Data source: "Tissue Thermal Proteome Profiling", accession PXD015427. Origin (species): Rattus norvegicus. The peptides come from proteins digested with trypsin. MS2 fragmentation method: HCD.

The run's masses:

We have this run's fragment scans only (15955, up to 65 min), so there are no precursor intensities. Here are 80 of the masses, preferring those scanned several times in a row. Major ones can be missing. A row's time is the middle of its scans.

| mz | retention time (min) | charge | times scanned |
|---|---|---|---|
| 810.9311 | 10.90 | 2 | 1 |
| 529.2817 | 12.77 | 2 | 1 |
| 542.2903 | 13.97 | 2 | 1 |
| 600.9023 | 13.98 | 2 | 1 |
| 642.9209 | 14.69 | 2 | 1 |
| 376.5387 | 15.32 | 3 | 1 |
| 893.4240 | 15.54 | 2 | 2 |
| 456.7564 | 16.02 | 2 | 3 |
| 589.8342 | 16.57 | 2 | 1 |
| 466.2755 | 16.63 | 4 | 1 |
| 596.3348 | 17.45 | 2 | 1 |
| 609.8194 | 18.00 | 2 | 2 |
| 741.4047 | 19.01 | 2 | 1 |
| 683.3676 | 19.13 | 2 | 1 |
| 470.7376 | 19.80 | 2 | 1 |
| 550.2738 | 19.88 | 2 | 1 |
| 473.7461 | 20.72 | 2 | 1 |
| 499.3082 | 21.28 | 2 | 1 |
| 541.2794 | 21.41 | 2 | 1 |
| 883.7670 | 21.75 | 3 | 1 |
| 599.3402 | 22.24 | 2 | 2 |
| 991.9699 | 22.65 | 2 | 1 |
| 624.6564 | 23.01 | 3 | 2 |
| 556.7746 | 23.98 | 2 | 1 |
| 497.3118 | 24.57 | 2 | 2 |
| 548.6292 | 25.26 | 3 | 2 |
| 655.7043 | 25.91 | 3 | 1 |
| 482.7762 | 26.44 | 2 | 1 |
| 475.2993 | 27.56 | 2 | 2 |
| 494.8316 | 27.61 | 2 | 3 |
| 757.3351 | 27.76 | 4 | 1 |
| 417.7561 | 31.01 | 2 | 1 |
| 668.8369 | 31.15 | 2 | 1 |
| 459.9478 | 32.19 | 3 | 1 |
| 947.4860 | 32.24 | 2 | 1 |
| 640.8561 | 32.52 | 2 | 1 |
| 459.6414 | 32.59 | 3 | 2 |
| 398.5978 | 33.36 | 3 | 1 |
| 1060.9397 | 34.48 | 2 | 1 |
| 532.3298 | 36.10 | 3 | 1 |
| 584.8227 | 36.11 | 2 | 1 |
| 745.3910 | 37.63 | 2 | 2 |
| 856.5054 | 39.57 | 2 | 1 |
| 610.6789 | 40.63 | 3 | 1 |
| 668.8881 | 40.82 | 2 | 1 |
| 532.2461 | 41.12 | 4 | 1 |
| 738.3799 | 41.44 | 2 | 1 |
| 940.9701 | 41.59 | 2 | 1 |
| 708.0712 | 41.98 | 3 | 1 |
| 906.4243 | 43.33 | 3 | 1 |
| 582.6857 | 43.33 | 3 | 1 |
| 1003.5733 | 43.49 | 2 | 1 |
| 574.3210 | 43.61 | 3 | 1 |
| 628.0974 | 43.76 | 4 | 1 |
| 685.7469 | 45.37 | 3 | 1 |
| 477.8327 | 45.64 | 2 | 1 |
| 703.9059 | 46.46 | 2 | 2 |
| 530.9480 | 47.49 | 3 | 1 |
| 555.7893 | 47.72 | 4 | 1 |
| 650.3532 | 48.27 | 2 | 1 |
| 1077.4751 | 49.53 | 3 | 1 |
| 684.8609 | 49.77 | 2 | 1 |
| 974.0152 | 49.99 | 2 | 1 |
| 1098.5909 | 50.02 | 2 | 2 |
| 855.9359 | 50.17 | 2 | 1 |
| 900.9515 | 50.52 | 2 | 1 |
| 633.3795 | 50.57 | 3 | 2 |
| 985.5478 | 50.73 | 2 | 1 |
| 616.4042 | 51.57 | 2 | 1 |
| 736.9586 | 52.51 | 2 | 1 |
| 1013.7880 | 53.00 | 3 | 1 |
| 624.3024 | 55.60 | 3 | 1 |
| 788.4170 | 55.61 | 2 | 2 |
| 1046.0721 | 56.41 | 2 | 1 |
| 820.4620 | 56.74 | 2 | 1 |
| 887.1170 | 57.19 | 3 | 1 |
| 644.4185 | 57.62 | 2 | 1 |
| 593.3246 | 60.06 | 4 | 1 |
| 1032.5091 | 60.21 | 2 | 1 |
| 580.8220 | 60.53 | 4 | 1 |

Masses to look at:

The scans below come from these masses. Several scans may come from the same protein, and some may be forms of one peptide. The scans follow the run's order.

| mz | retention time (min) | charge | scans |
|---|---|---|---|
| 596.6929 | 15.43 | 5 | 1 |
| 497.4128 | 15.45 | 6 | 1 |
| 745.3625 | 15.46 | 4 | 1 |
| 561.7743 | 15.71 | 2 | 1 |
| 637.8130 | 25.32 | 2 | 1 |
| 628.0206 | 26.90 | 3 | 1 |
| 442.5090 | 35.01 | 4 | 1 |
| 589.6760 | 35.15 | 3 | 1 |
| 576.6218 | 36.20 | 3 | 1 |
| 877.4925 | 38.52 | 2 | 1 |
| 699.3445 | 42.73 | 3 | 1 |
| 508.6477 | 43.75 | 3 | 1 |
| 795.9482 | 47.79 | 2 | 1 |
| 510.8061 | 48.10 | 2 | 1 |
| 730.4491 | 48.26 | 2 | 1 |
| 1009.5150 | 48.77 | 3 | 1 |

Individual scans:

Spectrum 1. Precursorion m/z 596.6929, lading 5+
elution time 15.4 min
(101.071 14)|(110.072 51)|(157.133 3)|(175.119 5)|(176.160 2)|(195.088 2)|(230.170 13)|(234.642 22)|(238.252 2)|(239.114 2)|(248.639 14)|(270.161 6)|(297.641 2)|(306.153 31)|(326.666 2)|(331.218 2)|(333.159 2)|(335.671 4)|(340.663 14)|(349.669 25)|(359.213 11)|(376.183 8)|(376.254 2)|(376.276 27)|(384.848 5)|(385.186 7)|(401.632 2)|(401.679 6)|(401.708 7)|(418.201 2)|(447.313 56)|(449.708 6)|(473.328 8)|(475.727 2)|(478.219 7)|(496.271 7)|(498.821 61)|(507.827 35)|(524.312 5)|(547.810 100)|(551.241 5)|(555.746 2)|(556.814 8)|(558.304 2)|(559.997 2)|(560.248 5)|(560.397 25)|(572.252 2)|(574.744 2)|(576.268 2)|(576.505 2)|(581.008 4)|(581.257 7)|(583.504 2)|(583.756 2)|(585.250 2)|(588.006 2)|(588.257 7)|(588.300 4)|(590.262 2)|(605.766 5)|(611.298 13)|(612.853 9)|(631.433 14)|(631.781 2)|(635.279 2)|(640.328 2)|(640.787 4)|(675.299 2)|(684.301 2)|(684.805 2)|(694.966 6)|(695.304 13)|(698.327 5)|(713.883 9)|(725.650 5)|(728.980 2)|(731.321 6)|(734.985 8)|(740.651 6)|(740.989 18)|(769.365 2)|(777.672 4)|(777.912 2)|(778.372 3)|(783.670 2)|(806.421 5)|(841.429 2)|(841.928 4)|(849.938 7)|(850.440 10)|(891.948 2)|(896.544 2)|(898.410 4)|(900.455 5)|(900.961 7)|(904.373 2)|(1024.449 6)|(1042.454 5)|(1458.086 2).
Candidates, best first:
- (+229.16)-EHDSAEGSHTSGQSN(+0.98)GRDHQALAK(+229.16) picked at isotope +1	probable
Assignments: y2 at 447.313 | immonium H at 110.072 | b3 2+ at 306.153 | y1 at 376.276 | y3 at 560.397 | b4 2+ at 349.669 | b19 3+ 13C at 740.989 | immonium Q at 101.071 | b4-H2O 2+ at 340.663 | b2 2+ at 248.639 | y4 at 631.433 | b18 3+ 13C at 695.304 | b3 at 611.298 | tag ion at 230.170 | b1 at 359.213 | y14 2+ 13C at 850.440 | y9 2+ at 612.853 | y11 2+ at 713.883 | b5-H2O 2+ at 376.183 | b2 at 496.271 | y15 2+ 13C at 900.961 | b7 2+ at 478.219 | b9-H2O 2+ at 581.257 | b5 2+ at 385.186 | y14 2+ at 849.938 | b6 2+ at 449.708 | b8-H2O at 1024.449 | b18 3+ at 694.966 | b19 3+ at 740.651 | b8 at 1042.454 | y15 2+ at 900.455 | y13 2+ at 806.421 | b4 at 698.327 | b6 at 898.410 | y14-NH3 2+ 13C at 841.928 | b10 2+ at 640.787 | b11-H2O 2+ at 675.299 | b5 at 769.365 | b9 2+ at 590.262 | y6 at 896.544 | y15-NH3 2+ at 891.948 | y14-NH3 2+ at 841.429 | y12 2+ at 777.912 | b11 2+ 13C at 684.805 | a1 at 331.218 | b11 2+ at 684.301 | int(HT) at 239.114 | b10-H2O 2+ at 631.781

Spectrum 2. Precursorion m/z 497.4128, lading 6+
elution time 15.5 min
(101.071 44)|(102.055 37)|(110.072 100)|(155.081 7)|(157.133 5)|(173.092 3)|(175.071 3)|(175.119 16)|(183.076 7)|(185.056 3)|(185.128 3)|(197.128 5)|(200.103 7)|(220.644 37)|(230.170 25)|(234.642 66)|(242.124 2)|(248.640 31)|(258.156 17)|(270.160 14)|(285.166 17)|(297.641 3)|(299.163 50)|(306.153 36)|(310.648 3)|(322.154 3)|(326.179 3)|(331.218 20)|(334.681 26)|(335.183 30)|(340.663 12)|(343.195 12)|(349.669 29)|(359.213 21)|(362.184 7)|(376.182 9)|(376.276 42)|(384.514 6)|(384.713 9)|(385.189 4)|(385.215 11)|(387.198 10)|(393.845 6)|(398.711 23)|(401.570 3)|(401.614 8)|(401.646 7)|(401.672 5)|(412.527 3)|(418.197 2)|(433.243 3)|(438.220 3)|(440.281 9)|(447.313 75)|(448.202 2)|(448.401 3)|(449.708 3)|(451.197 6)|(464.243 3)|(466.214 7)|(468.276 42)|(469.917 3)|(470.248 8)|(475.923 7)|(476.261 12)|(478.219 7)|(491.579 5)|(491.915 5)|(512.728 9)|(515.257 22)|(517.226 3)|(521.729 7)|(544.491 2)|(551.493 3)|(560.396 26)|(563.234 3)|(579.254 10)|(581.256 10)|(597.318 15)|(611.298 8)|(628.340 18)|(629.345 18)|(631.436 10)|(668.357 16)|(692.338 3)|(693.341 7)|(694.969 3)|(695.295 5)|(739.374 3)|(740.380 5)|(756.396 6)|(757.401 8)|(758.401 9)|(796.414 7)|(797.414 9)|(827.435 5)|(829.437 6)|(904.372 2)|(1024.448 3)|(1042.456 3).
Candidates, best first:
- (+229.16)-EHDSAEGSHTSGQSN(+0.98)GRDHQALAK(+229.16) picked at isotope +1	likely
- (+229.16)-EHDSAEGSHTSGQSNGRDHQ(+0.98)ALAK(+229.16) picked at isotope +1	unlikely
- (+229.16)-EHDSAEGSHTSGQ(+0.98)SNGRDHQALAK(+229.16) picked at isotope +1	unlikely
Assignments for the first candidate: immonium H at 110.072 | y2 at 447.313 | immonium Q at 101.071 | a2 at 468.276 | y1 at 376.276 | immonium E at 102.055 | b3 2+ at 306.153 | b2 2+ at 248.640 | b4 2+ at 349.669 | y3 at 560.396 | tag ion at 230.170 | b1 at 359.213 | a1 at 331.218 | b4-H2O 2+ at 340.663 | y11 3+ at 476.261 | b9-H2O 2+ at 581.256 | y4 at 631.436 | b5-H2O 2+ at 376.182 | y13-H2O 2+ at 797.414 | b8-H2O 2+ at 512.728 | b3 at 611.298 | b7 2+ at 478.219 | int(GRDH) at 466.214 | int(QA) at 200.103 | b9 3+ at 393.845 | int(AL-CO) at 157.133 | b5 2+ at 385.189 | b6 2+ at 449.708 | b8-H2O at 1024.448 | b18 3+ at 694.969 | b8 at 1042.456 | int(AL) at 185.128

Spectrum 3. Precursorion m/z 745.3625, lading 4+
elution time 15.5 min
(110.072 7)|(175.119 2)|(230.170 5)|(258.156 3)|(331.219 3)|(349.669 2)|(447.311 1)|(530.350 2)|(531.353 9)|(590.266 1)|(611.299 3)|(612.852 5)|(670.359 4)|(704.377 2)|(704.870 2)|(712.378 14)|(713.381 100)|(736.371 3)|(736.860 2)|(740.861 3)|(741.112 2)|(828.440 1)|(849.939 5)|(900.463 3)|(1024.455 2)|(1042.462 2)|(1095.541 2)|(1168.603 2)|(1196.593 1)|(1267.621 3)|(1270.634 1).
Candidates, best first:
- (+229.16)-EHDSAEGSHTSGQSN(+0.98)GRDHQALAK(+229.16)	possible
Assignments: immonium H at 110.072 | y9 2+ at 612.852 | tag ion at 230.170 | y14 2+ at 849.939 | p-H2O 4+ at 740.861 | y15 2+ at 900.463 | b3 at 611.299 | a1 at 331.219 | b8-H2O at 1024.455 | b8 at 1042.462 | p-NH3 4+ at 741.112 | b4 2+ at 349.669 | y2 at 447.311 | b9 2+ at 590.266

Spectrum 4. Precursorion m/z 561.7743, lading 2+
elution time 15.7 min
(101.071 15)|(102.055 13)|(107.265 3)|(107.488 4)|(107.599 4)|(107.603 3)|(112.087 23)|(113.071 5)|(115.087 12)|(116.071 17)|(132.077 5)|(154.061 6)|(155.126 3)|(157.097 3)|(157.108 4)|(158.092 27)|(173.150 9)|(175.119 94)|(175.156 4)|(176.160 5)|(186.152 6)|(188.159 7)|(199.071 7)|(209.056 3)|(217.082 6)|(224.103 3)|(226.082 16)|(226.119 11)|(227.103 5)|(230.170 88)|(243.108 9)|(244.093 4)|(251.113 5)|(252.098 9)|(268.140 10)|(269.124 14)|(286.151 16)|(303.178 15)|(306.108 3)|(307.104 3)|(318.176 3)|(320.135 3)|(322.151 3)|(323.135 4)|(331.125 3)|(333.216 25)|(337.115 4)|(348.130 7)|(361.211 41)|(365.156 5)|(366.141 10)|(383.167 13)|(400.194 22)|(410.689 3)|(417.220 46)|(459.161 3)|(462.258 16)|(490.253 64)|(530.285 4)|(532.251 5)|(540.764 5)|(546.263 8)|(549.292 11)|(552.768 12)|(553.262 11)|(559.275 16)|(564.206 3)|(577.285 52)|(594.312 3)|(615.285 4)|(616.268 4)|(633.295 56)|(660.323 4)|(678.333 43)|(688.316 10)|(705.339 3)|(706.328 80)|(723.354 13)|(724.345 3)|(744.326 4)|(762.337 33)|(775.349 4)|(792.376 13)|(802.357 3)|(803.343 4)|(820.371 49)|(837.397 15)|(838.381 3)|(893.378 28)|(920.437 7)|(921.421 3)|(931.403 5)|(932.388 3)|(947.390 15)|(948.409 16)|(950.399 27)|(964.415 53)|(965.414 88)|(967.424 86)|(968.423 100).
Candidates, best first:
- (+229.16)-MESENQR	confident
Assignments: y1 at 175.119 | tag ion at 230.170 | b4 at 706.328 | b2 at 490.253 | y5 at 633.295 | b3 at 577.285 | b5 at 820.371 | y3 at 417.220 | a4 at 678.333 | b1 at 361.211 | y6 at 762.337 | y1-NH3 at 158.092 | a1 at 333.216 | immonium R-NH3 at 112.087 | y3-NH3 at 400.194 | int(EN-H2O) at 226.082 | y2-NH3 at 286.151 | b3-H2O at 559.275 | a2 at 462.258 | y2 at 303.178 | immonium Q at 101.071 | a5 at 792.376 | immonium E at 102.055 | p-H2O 2+ at 552.768 | p-NH3 2+ at 553.262 | a3 at 549.292 | b4-H2O at 688.316 | int(NQ) at 243.108 | y4 at 546.263 | int(ES-H2O) at 199.071 | int(ES) at 217.082 | b6-NH3 at 931.403 | y5-NH3 at 616.268 | y1-H2O at 157.108 | y6-H2O at 744.326 | y5-H2O at 615.285 | int(EN) at 244.093 | b5-NH3 at 803.343 | b5-H2O at 802.357 | int(SEN) at 331.125

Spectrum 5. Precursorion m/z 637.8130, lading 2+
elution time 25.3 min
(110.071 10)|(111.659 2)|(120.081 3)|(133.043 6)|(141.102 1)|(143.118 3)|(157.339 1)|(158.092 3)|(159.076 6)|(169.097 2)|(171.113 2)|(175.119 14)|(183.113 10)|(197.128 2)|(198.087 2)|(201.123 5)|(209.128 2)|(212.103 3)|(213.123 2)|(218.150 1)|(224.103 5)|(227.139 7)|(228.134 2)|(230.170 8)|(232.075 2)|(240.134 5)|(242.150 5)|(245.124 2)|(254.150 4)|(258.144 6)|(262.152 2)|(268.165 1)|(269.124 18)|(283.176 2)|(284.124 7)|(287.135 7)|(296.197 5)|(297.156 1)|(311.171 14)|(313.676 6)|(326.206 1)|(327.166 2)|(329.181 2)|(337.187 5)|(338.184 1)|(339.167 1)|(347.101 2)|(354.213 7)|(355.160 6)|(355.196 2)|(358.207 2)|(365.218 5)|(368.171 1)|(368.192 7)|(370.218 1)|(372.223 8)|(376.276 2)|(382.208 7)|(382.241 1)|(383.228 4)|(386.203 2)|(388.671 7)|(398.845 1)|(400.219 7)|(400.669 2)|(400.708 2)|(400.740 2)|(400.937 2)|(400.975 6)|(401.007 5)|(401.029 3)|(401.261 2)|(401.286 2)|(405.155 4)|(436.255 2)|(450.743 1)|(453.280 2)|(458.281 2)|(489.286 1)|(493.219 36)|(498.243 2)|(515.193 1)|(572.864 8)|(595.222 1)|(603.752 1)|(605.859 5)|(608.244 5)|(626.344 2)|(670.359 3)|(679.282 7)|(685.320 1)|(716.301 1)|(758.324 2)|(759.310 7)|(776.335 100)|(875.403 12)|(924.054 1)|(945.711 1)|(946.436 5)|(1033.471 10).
Candidates, best first:
- AGLSAVPADAC(+57.02)SR	confident
Assignments: y7 at 776.335 | y4 at 493.219 | y1 at 175.119 | b4-H2O at 311.171 | y8 at 875.403 | y10 at 1033.471 | int(LS-H2O) at 183.113 | a5 at 372.223 | y7-NH3 at 759.310 | y6 at 679.282 | y7 2+ at 388.671 | int(PAD) at 284.124 | b5 at 400.219 | b5-H2O at 382.208 | int(PADA) at 355.160 | immonium C(cam) at 133.043 | int(SA) at 159.076 | int(GLS) at 258.144 | b3 at 242.150 | y5 at 608.244 | int(LS) at 201.123 | int(GLS-H2O) at 240.134 | y9 at 946.436 | y3-NH3 at 405.155 | y1-NH3 at 158.092 | int(GL-CO) at 143.118 | y2-NH3 at 245.124 | int(SAVP) at 355.196 | b4 at 329.181 | int(DAC(+57.02)) at 347.101 | int(GL) at 171.113 | int(PA) at 169.097 | int(VP) at 197.128 | int(AC(+57.02)) at 232.075 | y7-H2O at 758.324 | y2 at 262.152 | int(AVP) at 268.165 | int(PADAC(+57.02)) at 515.193 | int(PA-CO) at 141.102

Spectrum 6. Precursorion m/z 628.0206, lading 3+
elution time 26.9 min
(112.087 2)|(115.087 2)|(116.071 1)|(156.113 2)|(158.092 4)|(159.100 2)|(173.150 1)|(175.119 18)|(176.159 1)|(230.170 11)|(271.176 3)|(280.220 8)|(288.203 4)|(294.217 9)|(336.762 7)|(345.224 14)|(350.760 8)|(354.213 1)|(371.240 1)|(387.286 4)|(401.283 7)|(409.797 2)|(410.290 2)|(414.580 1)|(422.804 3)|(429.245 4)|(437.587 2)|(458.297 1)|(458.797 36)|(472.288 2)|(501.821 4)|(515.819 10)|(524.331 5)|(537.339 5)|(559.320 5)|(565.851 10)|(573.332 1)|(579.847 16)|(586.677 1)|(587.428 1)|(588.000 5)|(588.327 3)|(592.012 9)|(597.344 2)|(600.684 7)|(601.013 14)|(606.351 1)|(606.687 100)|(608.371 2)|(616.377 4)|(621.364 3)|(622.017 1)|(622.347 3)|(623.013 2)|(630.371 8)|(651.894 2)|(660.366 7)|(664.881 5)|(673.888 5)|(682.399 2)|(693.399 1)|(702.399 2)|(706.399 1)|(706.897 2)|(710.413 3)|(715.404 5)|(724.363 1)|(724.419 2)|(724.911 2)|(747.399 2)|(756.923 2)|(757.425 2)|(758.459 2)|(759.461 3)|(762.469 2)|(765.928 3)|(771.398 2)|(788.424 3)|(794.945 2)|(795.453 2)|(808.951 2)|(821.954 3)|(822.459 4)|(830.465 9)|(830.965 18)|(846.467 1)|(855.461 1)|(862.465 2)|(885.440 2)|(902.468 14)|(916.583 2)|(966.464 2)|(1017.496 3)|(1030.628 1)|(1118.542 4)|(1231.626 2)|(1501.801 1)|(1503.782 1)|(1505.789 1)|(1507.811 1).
Candidates, best first:
- (+229.16)-K(+229.16)LTDNQTSTM(+15.99)IR	confident
Assignments: p-CH4SO 3+ at 606.687 | b4 2+ at 458.797 | y1 at 175.119 | b6 2+ at 579.847 | y8-CH4SO at 902.468 | tag ion at 230.170 | b5 2+ at 515.819 | b1 2+ at 294.217 | b7 2+ at 630.371 | b2 2+ at 350.760 | y6-CH4SO at 660.366 | b3 2+ at 401.283 | b9-H2O 2+ at 715.404 | y5-CH4SO at 559.320 | b8-H2O 2+ at 664.881 | b8 2+ at 673.888 | y1-NH3 at 158.092 | y2 at 288.203 | y10-CH4SO at 1118.542 | y9-CH4SO at 1017.496 | y7-CH4SO at 788.424 | y2-NH3 at 271.176 | p-NH3 3+ at 622.347 | b7-H2O 2+ at 621.364 | y11-CH4SO at 1231.626 | y8 at 966.464 | b4 at 916.583 | immonium R-NH3 at 112.087 | y4-CH4SO at 472.288 | y3-CH4SO at 371.240 | b5 at 1030.628 | p-H2O 3+ at 622.017 | y6 at 724.363 | b1 at 587.428

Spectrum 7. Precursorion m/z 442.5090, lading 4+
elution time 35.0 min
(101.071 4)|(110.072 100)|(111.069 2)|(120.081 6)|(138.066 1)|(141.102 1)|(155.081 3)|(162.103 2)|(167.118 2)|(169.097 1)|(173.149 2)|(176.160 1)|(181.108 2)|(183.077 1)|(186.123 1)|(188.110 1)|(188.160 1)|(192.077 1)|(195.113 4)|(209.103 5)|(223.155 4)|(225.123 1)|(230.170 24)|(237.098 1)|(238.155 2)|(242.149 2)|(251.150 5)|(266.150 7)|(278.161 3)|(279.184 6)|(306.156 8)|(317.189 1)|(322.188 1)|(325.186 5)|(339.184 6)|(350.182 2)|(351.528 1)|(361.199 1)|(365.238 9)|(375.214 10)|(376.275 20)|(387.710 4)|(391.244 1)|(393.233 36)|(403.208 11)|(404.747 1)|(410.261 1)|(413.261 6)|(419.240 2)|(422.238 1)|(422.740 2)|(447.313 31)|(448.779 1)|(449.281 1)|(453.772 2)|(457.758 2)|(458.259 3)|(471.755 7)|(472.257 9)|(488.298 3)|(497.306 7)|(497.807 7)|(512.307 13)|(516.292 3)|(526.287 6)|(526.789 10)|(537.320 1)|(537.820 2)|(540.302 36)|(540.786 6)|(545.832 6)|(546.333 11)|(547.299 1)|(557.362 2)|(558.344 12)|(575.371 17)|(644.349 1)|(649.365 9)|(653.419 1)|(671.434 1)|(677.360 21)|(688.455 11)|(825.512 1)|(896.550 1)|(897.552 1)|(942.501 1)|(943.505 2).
Candidates, best first:
- (+229.16)-YFHPPAHLQAK(+229.16)	confident
Assignments: immonium H at 110.072 | b2 at 540.302 | b1 at 393.233 | y2 at 447.313 | tag ion at 230.170 | b3 at 677.360 | y1 at 376.275 | y3 at 575.371 | a2 at 512.307 | y3-NH3 at 558.344 | int(HPPA) at 403.208 | y4 at 688.455 | a1 at 365.238 | a3 at 649.365 | int(PAH) at 306.156 | b6 2+ at 471.755 | y7 2+ 13C at 497.807 | int(PPA) at 266.150 | y7 2+ at 497.306 | y8 2+ at 545.832 | y5 2+ at 413.261 | immonium F at 120.081 | b3 2+ at 339.184 | int(AH) at 209.103 | int(HL) at 251.150 | immonium Q at 101.071 | b4 2+ at 387.710 | int(HL-CO) at 223.155 | int(PP) at 195.113 | int(PPAHL) at 516.292 | int(PAHL) at 419.240 | int(AH-CO) at 181.108 | y3-H2O at 557.362 | int(PP-CO) at 167.118 | int(LQ) at 242.149 | y8-NH3 2+ 13C at 537.820 | y5 at 825.512 | y5-NH3 2+ at 404.747 | y8-NH3 2+ at 537.320 | int(AHL) at 322.188 | y6 at 896.550 | int(PA-CO) at 141.102 | y6 2+ at 448.779 | int(PAHLQ) at 547.299 | y4-NH3 at 671.434 | int(PPAHLQ) at 644.349 | b6 at 942.501 | int(PA) at 169.097

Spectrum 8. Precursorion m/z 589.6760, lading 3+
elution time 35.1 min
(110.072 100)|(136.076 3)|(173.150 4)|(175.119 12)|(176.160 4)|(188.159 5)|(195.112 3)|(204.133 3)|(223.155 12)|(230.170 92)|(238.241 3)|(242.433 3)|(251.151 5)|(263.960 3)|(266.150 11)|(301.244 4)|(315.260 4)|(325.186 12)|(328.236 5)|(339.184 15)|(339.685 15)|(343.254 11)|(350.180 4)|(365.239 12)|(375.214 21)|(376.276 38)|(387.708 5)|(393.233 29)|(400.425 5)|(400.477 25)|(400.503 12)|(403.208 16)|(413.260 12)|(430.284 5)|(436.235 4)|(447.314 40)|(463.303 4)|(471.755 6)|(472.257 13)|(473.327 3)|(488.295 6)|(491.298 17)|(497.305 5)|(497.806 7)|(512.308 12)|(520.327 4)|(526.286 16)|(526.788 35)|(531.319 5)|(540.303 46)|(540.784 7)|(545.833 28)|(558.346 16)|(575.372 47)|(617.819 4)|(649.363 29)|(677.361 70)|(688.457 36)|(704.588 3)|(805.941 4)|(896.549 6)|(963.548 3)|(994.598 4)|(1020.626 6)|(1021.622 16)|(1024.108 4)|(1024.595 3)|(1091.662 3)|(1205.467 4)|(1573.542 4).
Same neutral mass as scan 7, in a different charge state and at about the same time. Shared peaks include scan 7's y1, y2, y3, y4, y5 2+, y6, y7 2+ and y8 2+.
Candidates, best first:
- (+229.16)-YFHPPAHLQAK(+229.16)	confident
Assignments: immonium H at 110.072 | tag ion at 230.170 | b3 at 677.361 | y3 at 575.372 | b2 at 540.303 | y2 at 447.314 | y1 at 376.276 | y4 at 688.457 | a3 at 649.363 | b1 at 393.233 | y8 2+ at 545.833 | y3-NH3 at 558.346 | int(HPPA) at 403.208 | b3 2+ at 339.184 | a1 at 365.239 | int(HL-CO) at 223.155 | y5 2+ at 413.260 | a2 at 512.308 | int(PPA) at 266.150 | y7 2+ 13C at 497.806 | b6 2+ at 471.755 | y6 at 896.549 | b4 2+ at 387.708 | y7 2+ at 497.305 | int(HL) at 251.151 | y2-NH3 at 430.284 | b5 2+ at 436.235 | int(PP) at 195.112 | immonium Y at 136.076

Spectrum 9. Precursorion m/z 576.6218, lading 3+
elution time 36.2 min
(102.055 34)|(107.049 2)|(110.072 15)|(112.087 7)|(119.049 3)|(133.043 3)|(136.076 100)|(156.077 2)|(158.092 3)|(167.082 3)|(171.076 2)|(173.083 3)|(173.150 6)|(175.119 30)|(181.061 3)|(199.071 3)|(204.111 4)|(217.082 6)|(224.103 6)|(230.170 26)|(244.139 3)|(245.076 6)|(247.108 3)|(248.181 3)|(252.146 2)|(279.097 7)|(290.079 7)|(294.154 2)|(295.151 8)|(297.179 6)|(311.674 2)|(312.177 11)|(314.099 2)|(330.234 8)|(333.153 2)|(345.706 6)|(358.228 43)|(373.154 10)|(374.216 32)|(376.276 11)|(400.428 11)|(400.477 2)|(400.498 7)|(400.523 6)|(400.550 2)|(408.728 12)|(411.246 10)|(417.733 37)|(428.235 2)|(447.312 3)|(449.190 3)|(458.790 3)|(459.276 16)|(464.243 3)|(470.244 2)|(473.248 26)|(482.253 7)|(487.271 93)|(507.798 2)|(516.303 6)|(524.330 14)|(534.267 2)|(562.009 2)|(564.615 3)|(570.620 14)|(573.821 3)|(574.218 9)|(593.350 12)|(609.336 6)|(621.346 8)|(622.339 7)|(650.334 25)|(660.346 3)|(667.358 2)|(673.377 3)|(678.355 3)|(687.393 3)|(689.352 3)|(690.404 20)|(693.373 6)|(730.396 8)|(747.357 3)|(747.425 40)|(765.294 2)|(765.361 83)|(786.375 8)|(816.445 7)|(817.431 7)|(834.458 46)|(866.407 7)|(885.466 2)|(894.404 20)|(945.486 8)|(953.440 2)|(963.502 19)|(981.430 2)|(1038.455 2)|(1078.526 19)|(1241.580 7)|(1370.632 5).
Candidates, best first: unassigned

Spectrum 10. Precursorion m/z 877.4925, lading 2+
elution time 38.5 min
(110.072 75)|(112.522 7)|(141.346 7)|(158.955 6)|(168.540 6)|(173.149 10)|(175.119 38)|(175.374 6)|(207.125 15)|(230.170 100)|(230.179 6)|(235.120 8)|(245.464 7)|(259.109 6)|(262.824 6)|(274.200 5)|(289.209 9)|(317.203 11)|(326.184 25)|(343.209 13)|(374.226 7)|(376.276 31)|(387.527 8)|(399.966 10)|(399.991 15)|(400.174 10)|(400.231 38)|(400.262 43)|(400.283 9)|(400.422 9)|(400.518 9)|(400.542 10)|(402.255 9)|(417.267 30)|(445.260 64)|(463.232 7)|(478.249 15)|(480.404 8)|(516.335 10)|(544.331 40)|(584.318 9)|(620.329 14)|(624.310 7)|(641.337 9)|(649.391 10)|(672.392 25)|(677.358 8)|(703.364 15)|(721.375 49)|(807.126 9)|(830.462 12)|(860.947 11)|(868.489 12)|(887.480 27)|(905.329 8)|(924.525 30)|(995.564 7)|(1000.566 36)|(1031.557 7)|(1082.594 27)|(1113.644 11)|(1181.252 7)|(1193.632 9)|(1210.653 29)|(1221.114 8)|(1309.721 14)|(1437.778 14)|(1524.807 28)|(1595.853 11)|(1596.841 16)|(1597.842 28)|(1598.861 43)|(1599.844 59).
Candidates, best first:
- (+229.16)-SGAVQSAGLLGPGSPAR	confident
Assignments: tag ion at 230.170 | b3 at 445.260 | b4 at 544.331 | y1 at 175.119 | b9 at 1000.566 | y10 at 924.525 | a3 at 417.267 | y13 at 1210.653 | b8 at 887.480 | y12 at 1082.594 | b5 at 672.392 | y3-NH3 at 326.184 | y14 at 1309.721 | y16 at 1437.778 | y3 at 343.209 | b7 at 830.462 | p-H2O 2+ at 868.489 | b1 at 317.203 | b10 at 1113.644 | a4 at 516.335 | y13-NH3 at 1193.632 | y6 at 584.318 | a1 at 289.209 | y7 at 641.337 | y7-NH3 at 624.310 | y11 at 995.564 | b2 at 374.226

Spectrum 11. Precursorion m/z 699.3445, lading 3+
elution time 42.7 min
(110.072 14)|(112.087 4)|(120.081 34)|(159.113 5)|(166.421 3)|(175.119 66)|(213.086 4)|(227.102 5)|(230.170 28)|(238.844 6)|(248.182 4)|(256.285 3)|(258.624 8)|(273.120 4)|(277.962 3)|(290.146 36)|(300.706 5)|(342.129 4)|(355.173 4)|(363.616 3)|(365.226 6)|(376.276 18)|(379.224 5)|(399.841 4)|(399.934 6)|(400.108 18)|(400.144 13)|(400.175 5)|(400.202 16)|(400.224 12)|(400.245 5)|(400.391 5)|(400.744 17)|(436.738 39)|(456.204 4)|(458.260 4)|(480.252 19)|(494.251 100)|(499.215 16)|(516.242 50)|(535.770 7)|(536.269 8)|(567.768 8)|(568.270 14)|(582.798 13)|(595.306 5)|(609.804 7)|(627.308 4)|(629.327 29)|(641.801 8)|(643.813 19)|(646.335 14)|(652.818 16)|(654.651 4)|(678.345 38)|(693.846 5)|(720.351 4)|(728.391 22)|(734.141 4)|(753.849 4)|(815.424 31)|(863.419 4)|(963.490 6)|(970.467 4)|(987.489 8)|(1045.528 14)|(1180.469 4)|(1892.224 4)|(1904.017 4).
Candidates, best first:
- (+229.16)-RLEEDDM(+15.99)FSVLPEDR	confident
Assignments: b6 2+ at 494.251 | y1 at 175.119 | y4 at 516.242 | b5 2+ at 436.738 | y2 at 290.146 | immonium F at 120.081 | y7 at 815.424 | y5 at 629.327 | tag ion at 230.170 | y6 at 728.391 | y4-NH3 at 499.215 | y9-CH4SO at 1045.528 | b6 at 987.489 | y4 2+ at 258.624 | b7 2+ at 567.768 | b4 2+ at 379.224 | int(PE) at 227.102 | immonium R-NH3 at 112.087 | b6-NH3 at 970.467 | int(PED) at 342.129 | y2-NH3 at 273.120

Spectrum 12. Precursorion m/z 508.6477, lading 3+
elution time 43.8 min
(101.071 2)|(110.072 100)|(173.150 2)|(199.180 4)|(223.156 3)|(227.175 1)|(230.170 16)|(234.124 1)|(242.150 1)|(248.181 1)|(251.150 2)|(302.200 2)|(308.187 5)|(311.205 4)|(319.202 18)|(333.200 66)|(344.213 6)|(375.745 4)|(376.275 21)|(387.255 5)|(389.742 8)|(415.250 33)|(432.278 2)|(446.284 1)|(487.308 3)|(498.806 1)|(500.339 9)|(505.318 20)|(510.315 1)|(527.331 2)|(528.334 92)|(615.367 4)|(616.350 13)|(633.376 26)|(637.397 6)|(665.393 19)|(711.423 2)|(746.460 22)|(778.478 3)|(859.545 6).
Candidates, best first:
- (+229.16)-NALHLLQEK(+229.16)	confident
Assignments: immonium H at 110.072 | b3 at 528.334 | b4 2+ at 333.200 | b2 at 415.250 | y3 at 633.376 | y4 at 746.460 | y1 at 376.275 | y2 at 505.318 | b4 at 665.393 | tag ion at 230.170 | y3-NH3 at 616.350 | a3 at 500.339 | b5 2+ at 389.742 | a4 at 637.397 | y5 at 859.545 | b1 at 344.213 | a2 at 387.255 | y3-H2O 2+ at 308.187 | y3-H2O at 615.367 | int(LL-CO) at 199.180 | int(LH-CO) at 223.156 | y2-H2O at 487.308 | b5 at 778.478 | int(LH) at 251.150 | immonium Q at 101.071 | b6 2+ at 446.284 | int(LQ) at 242.150 | int(LL) at 227.175 | y6 2+ at 498.806 | b7 2+ at 510.315

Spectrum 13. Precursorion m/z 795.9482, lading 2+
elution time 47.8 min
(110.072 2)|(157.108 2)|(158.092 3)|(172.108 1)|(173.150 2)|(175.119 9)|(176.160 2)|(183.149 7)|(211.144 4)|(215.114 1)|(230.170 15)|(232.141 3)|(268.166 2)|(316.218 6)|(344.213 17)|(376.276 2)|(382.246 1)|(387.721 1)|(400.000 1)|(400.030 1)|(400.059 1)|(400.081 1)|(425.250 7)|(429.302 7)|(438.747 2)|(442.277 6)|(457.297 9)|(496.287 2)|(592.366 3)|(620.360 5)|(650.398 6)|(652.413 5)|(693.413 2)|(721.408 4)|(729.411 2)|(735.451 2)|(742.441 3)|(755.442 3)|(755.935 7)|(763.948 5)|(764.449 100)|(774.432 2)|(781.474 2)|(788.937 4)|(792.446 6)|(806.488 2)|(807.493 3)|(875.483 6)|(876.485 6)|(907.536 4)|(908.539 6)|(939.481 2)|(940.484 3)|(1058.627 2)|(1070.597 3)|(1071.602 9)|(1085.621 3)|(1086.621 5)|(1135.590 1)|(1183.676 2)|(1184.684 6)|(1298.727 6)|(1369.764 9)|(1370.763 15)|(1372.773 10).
Candidates, best first:
- (+229.16)-NLYTAM(+15.99)PLPIGR	confident
Assignments: a5 at 764.449 | b1 at 344.213 | tag ion at 230.170 | b2 at 457.297 | y1 at 175.119 | y4-NH3 at 425.250 | a2 at 429.302 | b5 at 792.446 | a1 at 316.218 | y4 at 442.277 | b6-CH4SO 13C at 876.485 | b6-CH4SO at 875.483 | y6 at 652.413 | b3 at 620.360 | p-CH4SO 2+ at 763.948 | b4 at 721.408 | y9-CH4SO at 907.536 | b8-CH4SO at 1085.621 | y10-CH4SO at 1070.597 | a3 at 592.366 | y2 at 232.141 | y1-NH3 at 158.092 | b6 13C at 940.484 | b6 at 939.481 | y7-CH4SO at 735.451 | y11-CH4SO at 1183.676 | y8-CH4SO at 806.488 | b5-H2O at 774.432 | int(PIG) at 268.166 | y1-H2O at 157.108 | a4 at 693.413 | y2-NH3 at 215.114

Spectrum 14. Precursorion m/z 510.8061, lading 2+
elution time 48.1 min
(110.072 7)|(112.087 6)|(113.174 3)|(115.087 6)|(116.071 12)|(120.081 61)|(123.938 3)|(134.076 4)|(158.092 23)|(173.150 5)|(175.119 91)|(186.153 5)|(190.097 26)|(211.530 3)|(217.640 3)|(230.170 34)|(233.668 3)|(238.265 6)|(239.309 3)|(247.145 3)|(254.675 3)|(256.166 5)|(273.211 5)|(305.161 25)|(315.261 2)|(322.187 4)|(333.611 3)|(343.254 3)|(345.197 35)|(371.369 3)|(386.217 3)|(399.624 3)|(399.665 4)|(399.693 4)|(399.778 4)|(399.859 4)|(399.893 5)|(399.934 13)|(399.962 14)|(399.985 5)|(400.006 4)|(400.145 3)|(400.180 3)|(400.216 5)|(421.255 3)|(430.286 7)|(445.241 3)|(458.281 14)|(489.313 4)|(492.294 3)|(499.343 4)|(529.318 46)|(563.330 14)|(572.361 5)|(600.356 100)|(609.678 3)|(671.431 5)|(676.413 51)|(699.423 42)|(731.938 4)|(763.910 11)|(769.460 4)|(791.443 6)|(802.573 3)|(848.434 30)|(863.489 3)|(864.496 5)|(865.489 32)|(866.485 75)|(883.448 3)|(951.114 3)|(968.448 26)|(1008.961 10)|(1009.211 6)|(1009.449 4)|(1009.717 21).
Candidates, best first:
- (+229.16)-DIAAVFR	confident
Assignments: b4 at 600.356 | y1 at 175.119 | immonium F at 120.081 | y6 at 676.413 | b3 at 529.318 | b5 at 699.423 | b1 at 345.197 | tag ion at 230.170 | y2-NH3 at 305.161 | y1-NH3 at 158.092 | b2 at 458.281 | y5 at 563.330 | a2 at 430.286 | immonium R-NH3 at 112.087 | int(IAA) at 256.166 | a4 at 572.361 | a5 at 671.431 | y2 at 322.187 | y3 at 421.255 | int(VF) at 247.145 | y4 at 492.294

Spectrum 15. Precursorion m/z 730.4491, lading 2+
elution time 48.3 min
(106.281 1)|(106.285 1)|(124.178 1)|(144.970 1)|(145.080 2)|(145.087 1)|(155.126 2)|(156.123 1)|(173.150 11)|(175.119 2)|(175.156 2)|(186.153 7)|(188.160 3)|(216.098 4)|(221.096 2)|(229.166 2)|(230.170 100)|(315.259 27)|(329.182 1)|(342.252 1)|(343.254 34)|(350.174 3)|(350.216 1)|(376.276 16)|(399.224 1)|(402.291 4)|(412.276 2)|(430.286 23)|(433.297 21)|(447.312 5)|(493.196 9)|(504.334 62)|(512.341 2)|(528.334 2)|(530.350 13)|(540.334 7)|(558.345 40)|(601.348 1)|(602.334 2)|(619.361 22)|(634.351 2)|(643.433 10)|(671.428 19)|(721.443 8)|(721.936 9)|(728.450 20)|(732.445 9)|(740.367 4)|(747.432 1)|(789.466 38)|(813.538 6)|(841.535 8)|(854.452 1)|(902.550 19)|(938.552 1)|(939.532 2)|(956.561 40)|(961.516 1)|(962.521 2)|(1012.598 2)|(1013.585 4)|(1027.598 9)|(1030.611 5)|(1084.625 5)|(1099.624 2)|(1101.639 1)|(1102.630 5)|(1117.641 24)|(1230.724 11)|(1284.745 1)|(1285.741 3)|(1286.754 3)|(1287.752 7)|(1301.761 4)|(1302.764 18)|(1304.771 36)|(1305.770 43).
Candidates, best first:
- (+229.16)-LSQLGLDAGK(+229.16)	confident
Assignments: tag ion at 230.170 | y3 at 504.334 | b3 at 558.345 | b7 at 956.561 | y6 at 789.466 | b1 at 343.254 | a1 at 315.259 | y9 at 1117.641 | b2 at 430.286 | y4 at 619.361 | y2 at 433.297 | b5 at 728.450 | b4 at 671.428 | y7 at 902.550 | y1 at 376.276 | a3 at 530.350 | a4 at 643.433 | b8 at 1027.598 | y5 at 732.445 | p-NH3 2+ at 721.936 | b6 at 841.535 | p-H2O 2+ at 721.443 | b3-H2O at 540.334 | a6 at 813.538 | y8 at 1030.611 | b9 at 1084.625 | y8-NH3 at 1013.585 | a2 at 402.291 | int(SQ) at 216.098 | y4-NH3 at 602.334 | y8-H2O at 1012.598 | b7-NH3 at 939.532 | y9-H2O at 1099.624 | b2-H2O at 412.276 | b7-H2O at 938.552 | int(LGLD) at 399.224 | y4-H2O at 601.348 | int(SQL) at 329.182

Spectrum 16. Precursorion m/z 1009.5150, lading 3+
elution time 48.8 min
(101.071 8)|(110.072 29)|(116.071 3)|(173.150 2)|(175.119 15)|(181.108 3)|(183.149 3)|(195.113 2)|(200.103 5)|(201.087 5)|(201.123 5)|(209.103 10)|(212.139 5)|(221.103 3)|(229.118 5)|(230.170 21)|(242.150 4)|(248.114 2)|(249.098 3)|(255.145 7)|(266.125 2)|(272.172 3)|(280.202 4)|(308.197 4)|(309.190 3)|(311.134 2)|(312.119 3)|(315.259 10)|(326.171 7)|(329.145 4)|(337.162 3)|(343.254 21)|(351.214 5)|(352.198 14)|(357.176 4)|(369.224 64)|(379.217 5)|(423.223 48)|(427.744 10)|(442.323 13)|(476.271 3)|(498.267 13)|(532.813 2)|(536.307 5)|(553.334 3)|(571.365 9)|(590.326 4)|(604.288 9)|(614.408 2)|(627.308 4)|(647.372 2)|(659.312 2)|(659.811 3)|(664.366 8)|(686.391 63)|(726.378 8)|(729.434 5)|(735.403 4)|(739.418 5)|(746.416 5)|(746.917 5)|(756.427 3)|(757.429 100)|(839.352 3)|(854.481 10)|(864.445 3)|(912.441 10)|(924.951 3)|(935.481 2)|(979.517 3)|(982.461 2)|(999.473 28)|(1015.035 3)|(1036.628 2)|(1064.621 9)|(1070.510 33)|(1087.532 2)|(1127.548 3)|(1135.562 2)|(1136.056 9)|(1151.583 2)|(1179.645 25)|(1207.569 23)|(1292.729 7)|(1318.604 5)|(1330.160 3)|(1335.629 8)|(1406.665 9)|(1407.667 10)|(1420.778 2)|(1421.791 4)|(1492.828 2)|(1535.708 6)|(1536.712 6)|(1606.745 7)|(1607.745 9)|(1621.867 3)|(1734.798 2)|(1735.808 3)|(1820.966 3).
Candidates, best first:
- (+229.16)-IVEDAPPIDLQAEAQHASGEVEEPPR	confident
Assignments: b5 at 757.429 | y3 at 369.224 | b4 at 686.391 | int(PPID) at 423.223 | y10 at 1070.510 | immonium H at 110.072 | y9 at 999.473 | b9 at 1179.645 | y11 at 1207.569 | tag ion at 230.170 | b1 at 343.254 | y1 at 175.119 | y3-NH3 at 352.198 | y4 at 498.267 | b2 at 442.323 | a1 at 315.259 | int(HA) at 209.103 | y13 13C at 1407.667 | y8 at 912.441 | b6 at 854.481 | y13 at 1406.665 | b3 at 571.365 | y15 13C at 1607.745 | b8 at 1064.621 | y11 2+ at 604.288 | y6 at 726.378 | y12 at 1335.629 | int(PPIDLQ) at 664.366 | immonium Q at 101.071 | y2-NH3 at 255.145 | y15 at 1606.745 | int(PID) at 326.171 | b10 at 1292.729 | y14 13C at 1536.712 | y14 at 1535.708 | a5 at 729.434 | int(VE-CO) at 201.123 | int(PPIDL) at 536.307 | y3-H2O at 351.214 | y12-NH3 at 1318.604 | int(QA) at 200.103 | int(VE) at 229.118 | b5-H2O at 739.418 | int(AE) at 201.087 | int(PPI) at 308.197 | y5 at 627.308 | int(LQ) at 242.150 | int(QAE) at 329.145 | b11 13C at 1421.791 | int(DLQ) at 357.176 | int(HA-CO) at 181.108 | y2 at 272.172 | y16 13C at 1735.808 | int(AQH) at 337.162 | y12-NH3 2+ at 659.811 | int(QH) at 266.125 | b11 at 1420.778 | int(PP) at 195.113 | a8 at 1036.628 | int(QAE-H2O) at 311.134 | y16 at 1734.798 | y12-H2O 2+ at 659.312 | y21 2+ at 1135.562

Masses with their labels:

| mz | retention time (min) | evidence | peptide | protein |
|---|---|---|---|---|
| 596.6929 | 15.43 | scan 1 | (+229.16)-EHDSAEGSHTSGQSN(+0.98)GRDHQALAK(+229.16) picked at isotope +1 | Ago2 |
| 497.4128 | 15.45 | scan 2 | (+229.16)-EHDSAEGSHTSGQSN(+0.98)GRDHQALAK(+229.16) picked at isotope +1 (uncertain) | Ago2 |
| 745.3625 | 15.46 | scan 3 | (+229.16)-EHDSAEGSHTSGQSN(+0.98)GRDHQALAK(+229.16) (only a guess) | Ago2, if the peptide is right |
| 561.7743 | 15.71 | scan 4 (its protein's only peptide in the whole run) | (+229.16)-MESENQR | Chchd3 (rests on one peptide) |
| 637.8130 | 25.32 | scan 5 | AGLSAVPADAC(+57.02)SR | Cmas |
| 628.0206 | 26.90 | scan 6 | (+229.16)-K(+229.16)LTDNQTSTM(+15.99)IR | Ago2 |
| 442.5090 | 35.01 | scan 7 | (+229.16)-YFHPPAHLQAK(+229.16) | Mbnl1 (or a close relative) |
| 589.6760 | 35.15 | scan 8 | (+229.16)-YFHPPAHLQAK(+229.16) | Mbnl1 (or a close relative) |
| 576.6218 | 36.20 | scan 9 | unknown | - |
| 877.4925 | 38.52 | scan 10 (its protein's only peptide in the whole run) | (+229.16)-SGAVQSAGLLGPGSPAR | Slain2 (rests on one peptide) |
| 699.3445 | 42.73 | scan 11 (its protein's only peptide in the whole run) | (+229.16)-RLEEDDM(+15.99)FSVLPEDR | Abcc4 (rests on one peptide) |
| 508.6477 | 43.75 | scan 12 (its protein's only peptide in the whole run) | (+229.16)-NALHLLQEK(+229.16) | Stn1 (rests on one peptide) |
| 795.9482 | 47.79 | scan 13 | (+229.16)-NLYTAM(+15.99)PLPIGR | Ago2 |
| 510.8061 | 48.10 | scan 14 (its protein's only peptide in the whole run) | (+229.16)-DIAAVFR | Mrpl10 (rests on one peptide) |
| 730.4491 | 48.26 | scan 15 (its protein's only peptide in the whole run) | (+229.16)-LSQLGLDAGK(+229.16) | Tab1 (rests on one peptide) |
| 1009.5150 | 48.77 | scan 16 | (+229.16)-IVEDAPPIDLQAEAQHASGEVEEPPR | Polr2b |

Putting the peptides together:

- Scans 1, 2, 6 and 13: 3 peptides of Protein argonaute-2 (Ago2, Q9QZ81). These scans cover residues 100-111, 356-367 and 822-845 of its 860 residues. Scan 3 may belong here too.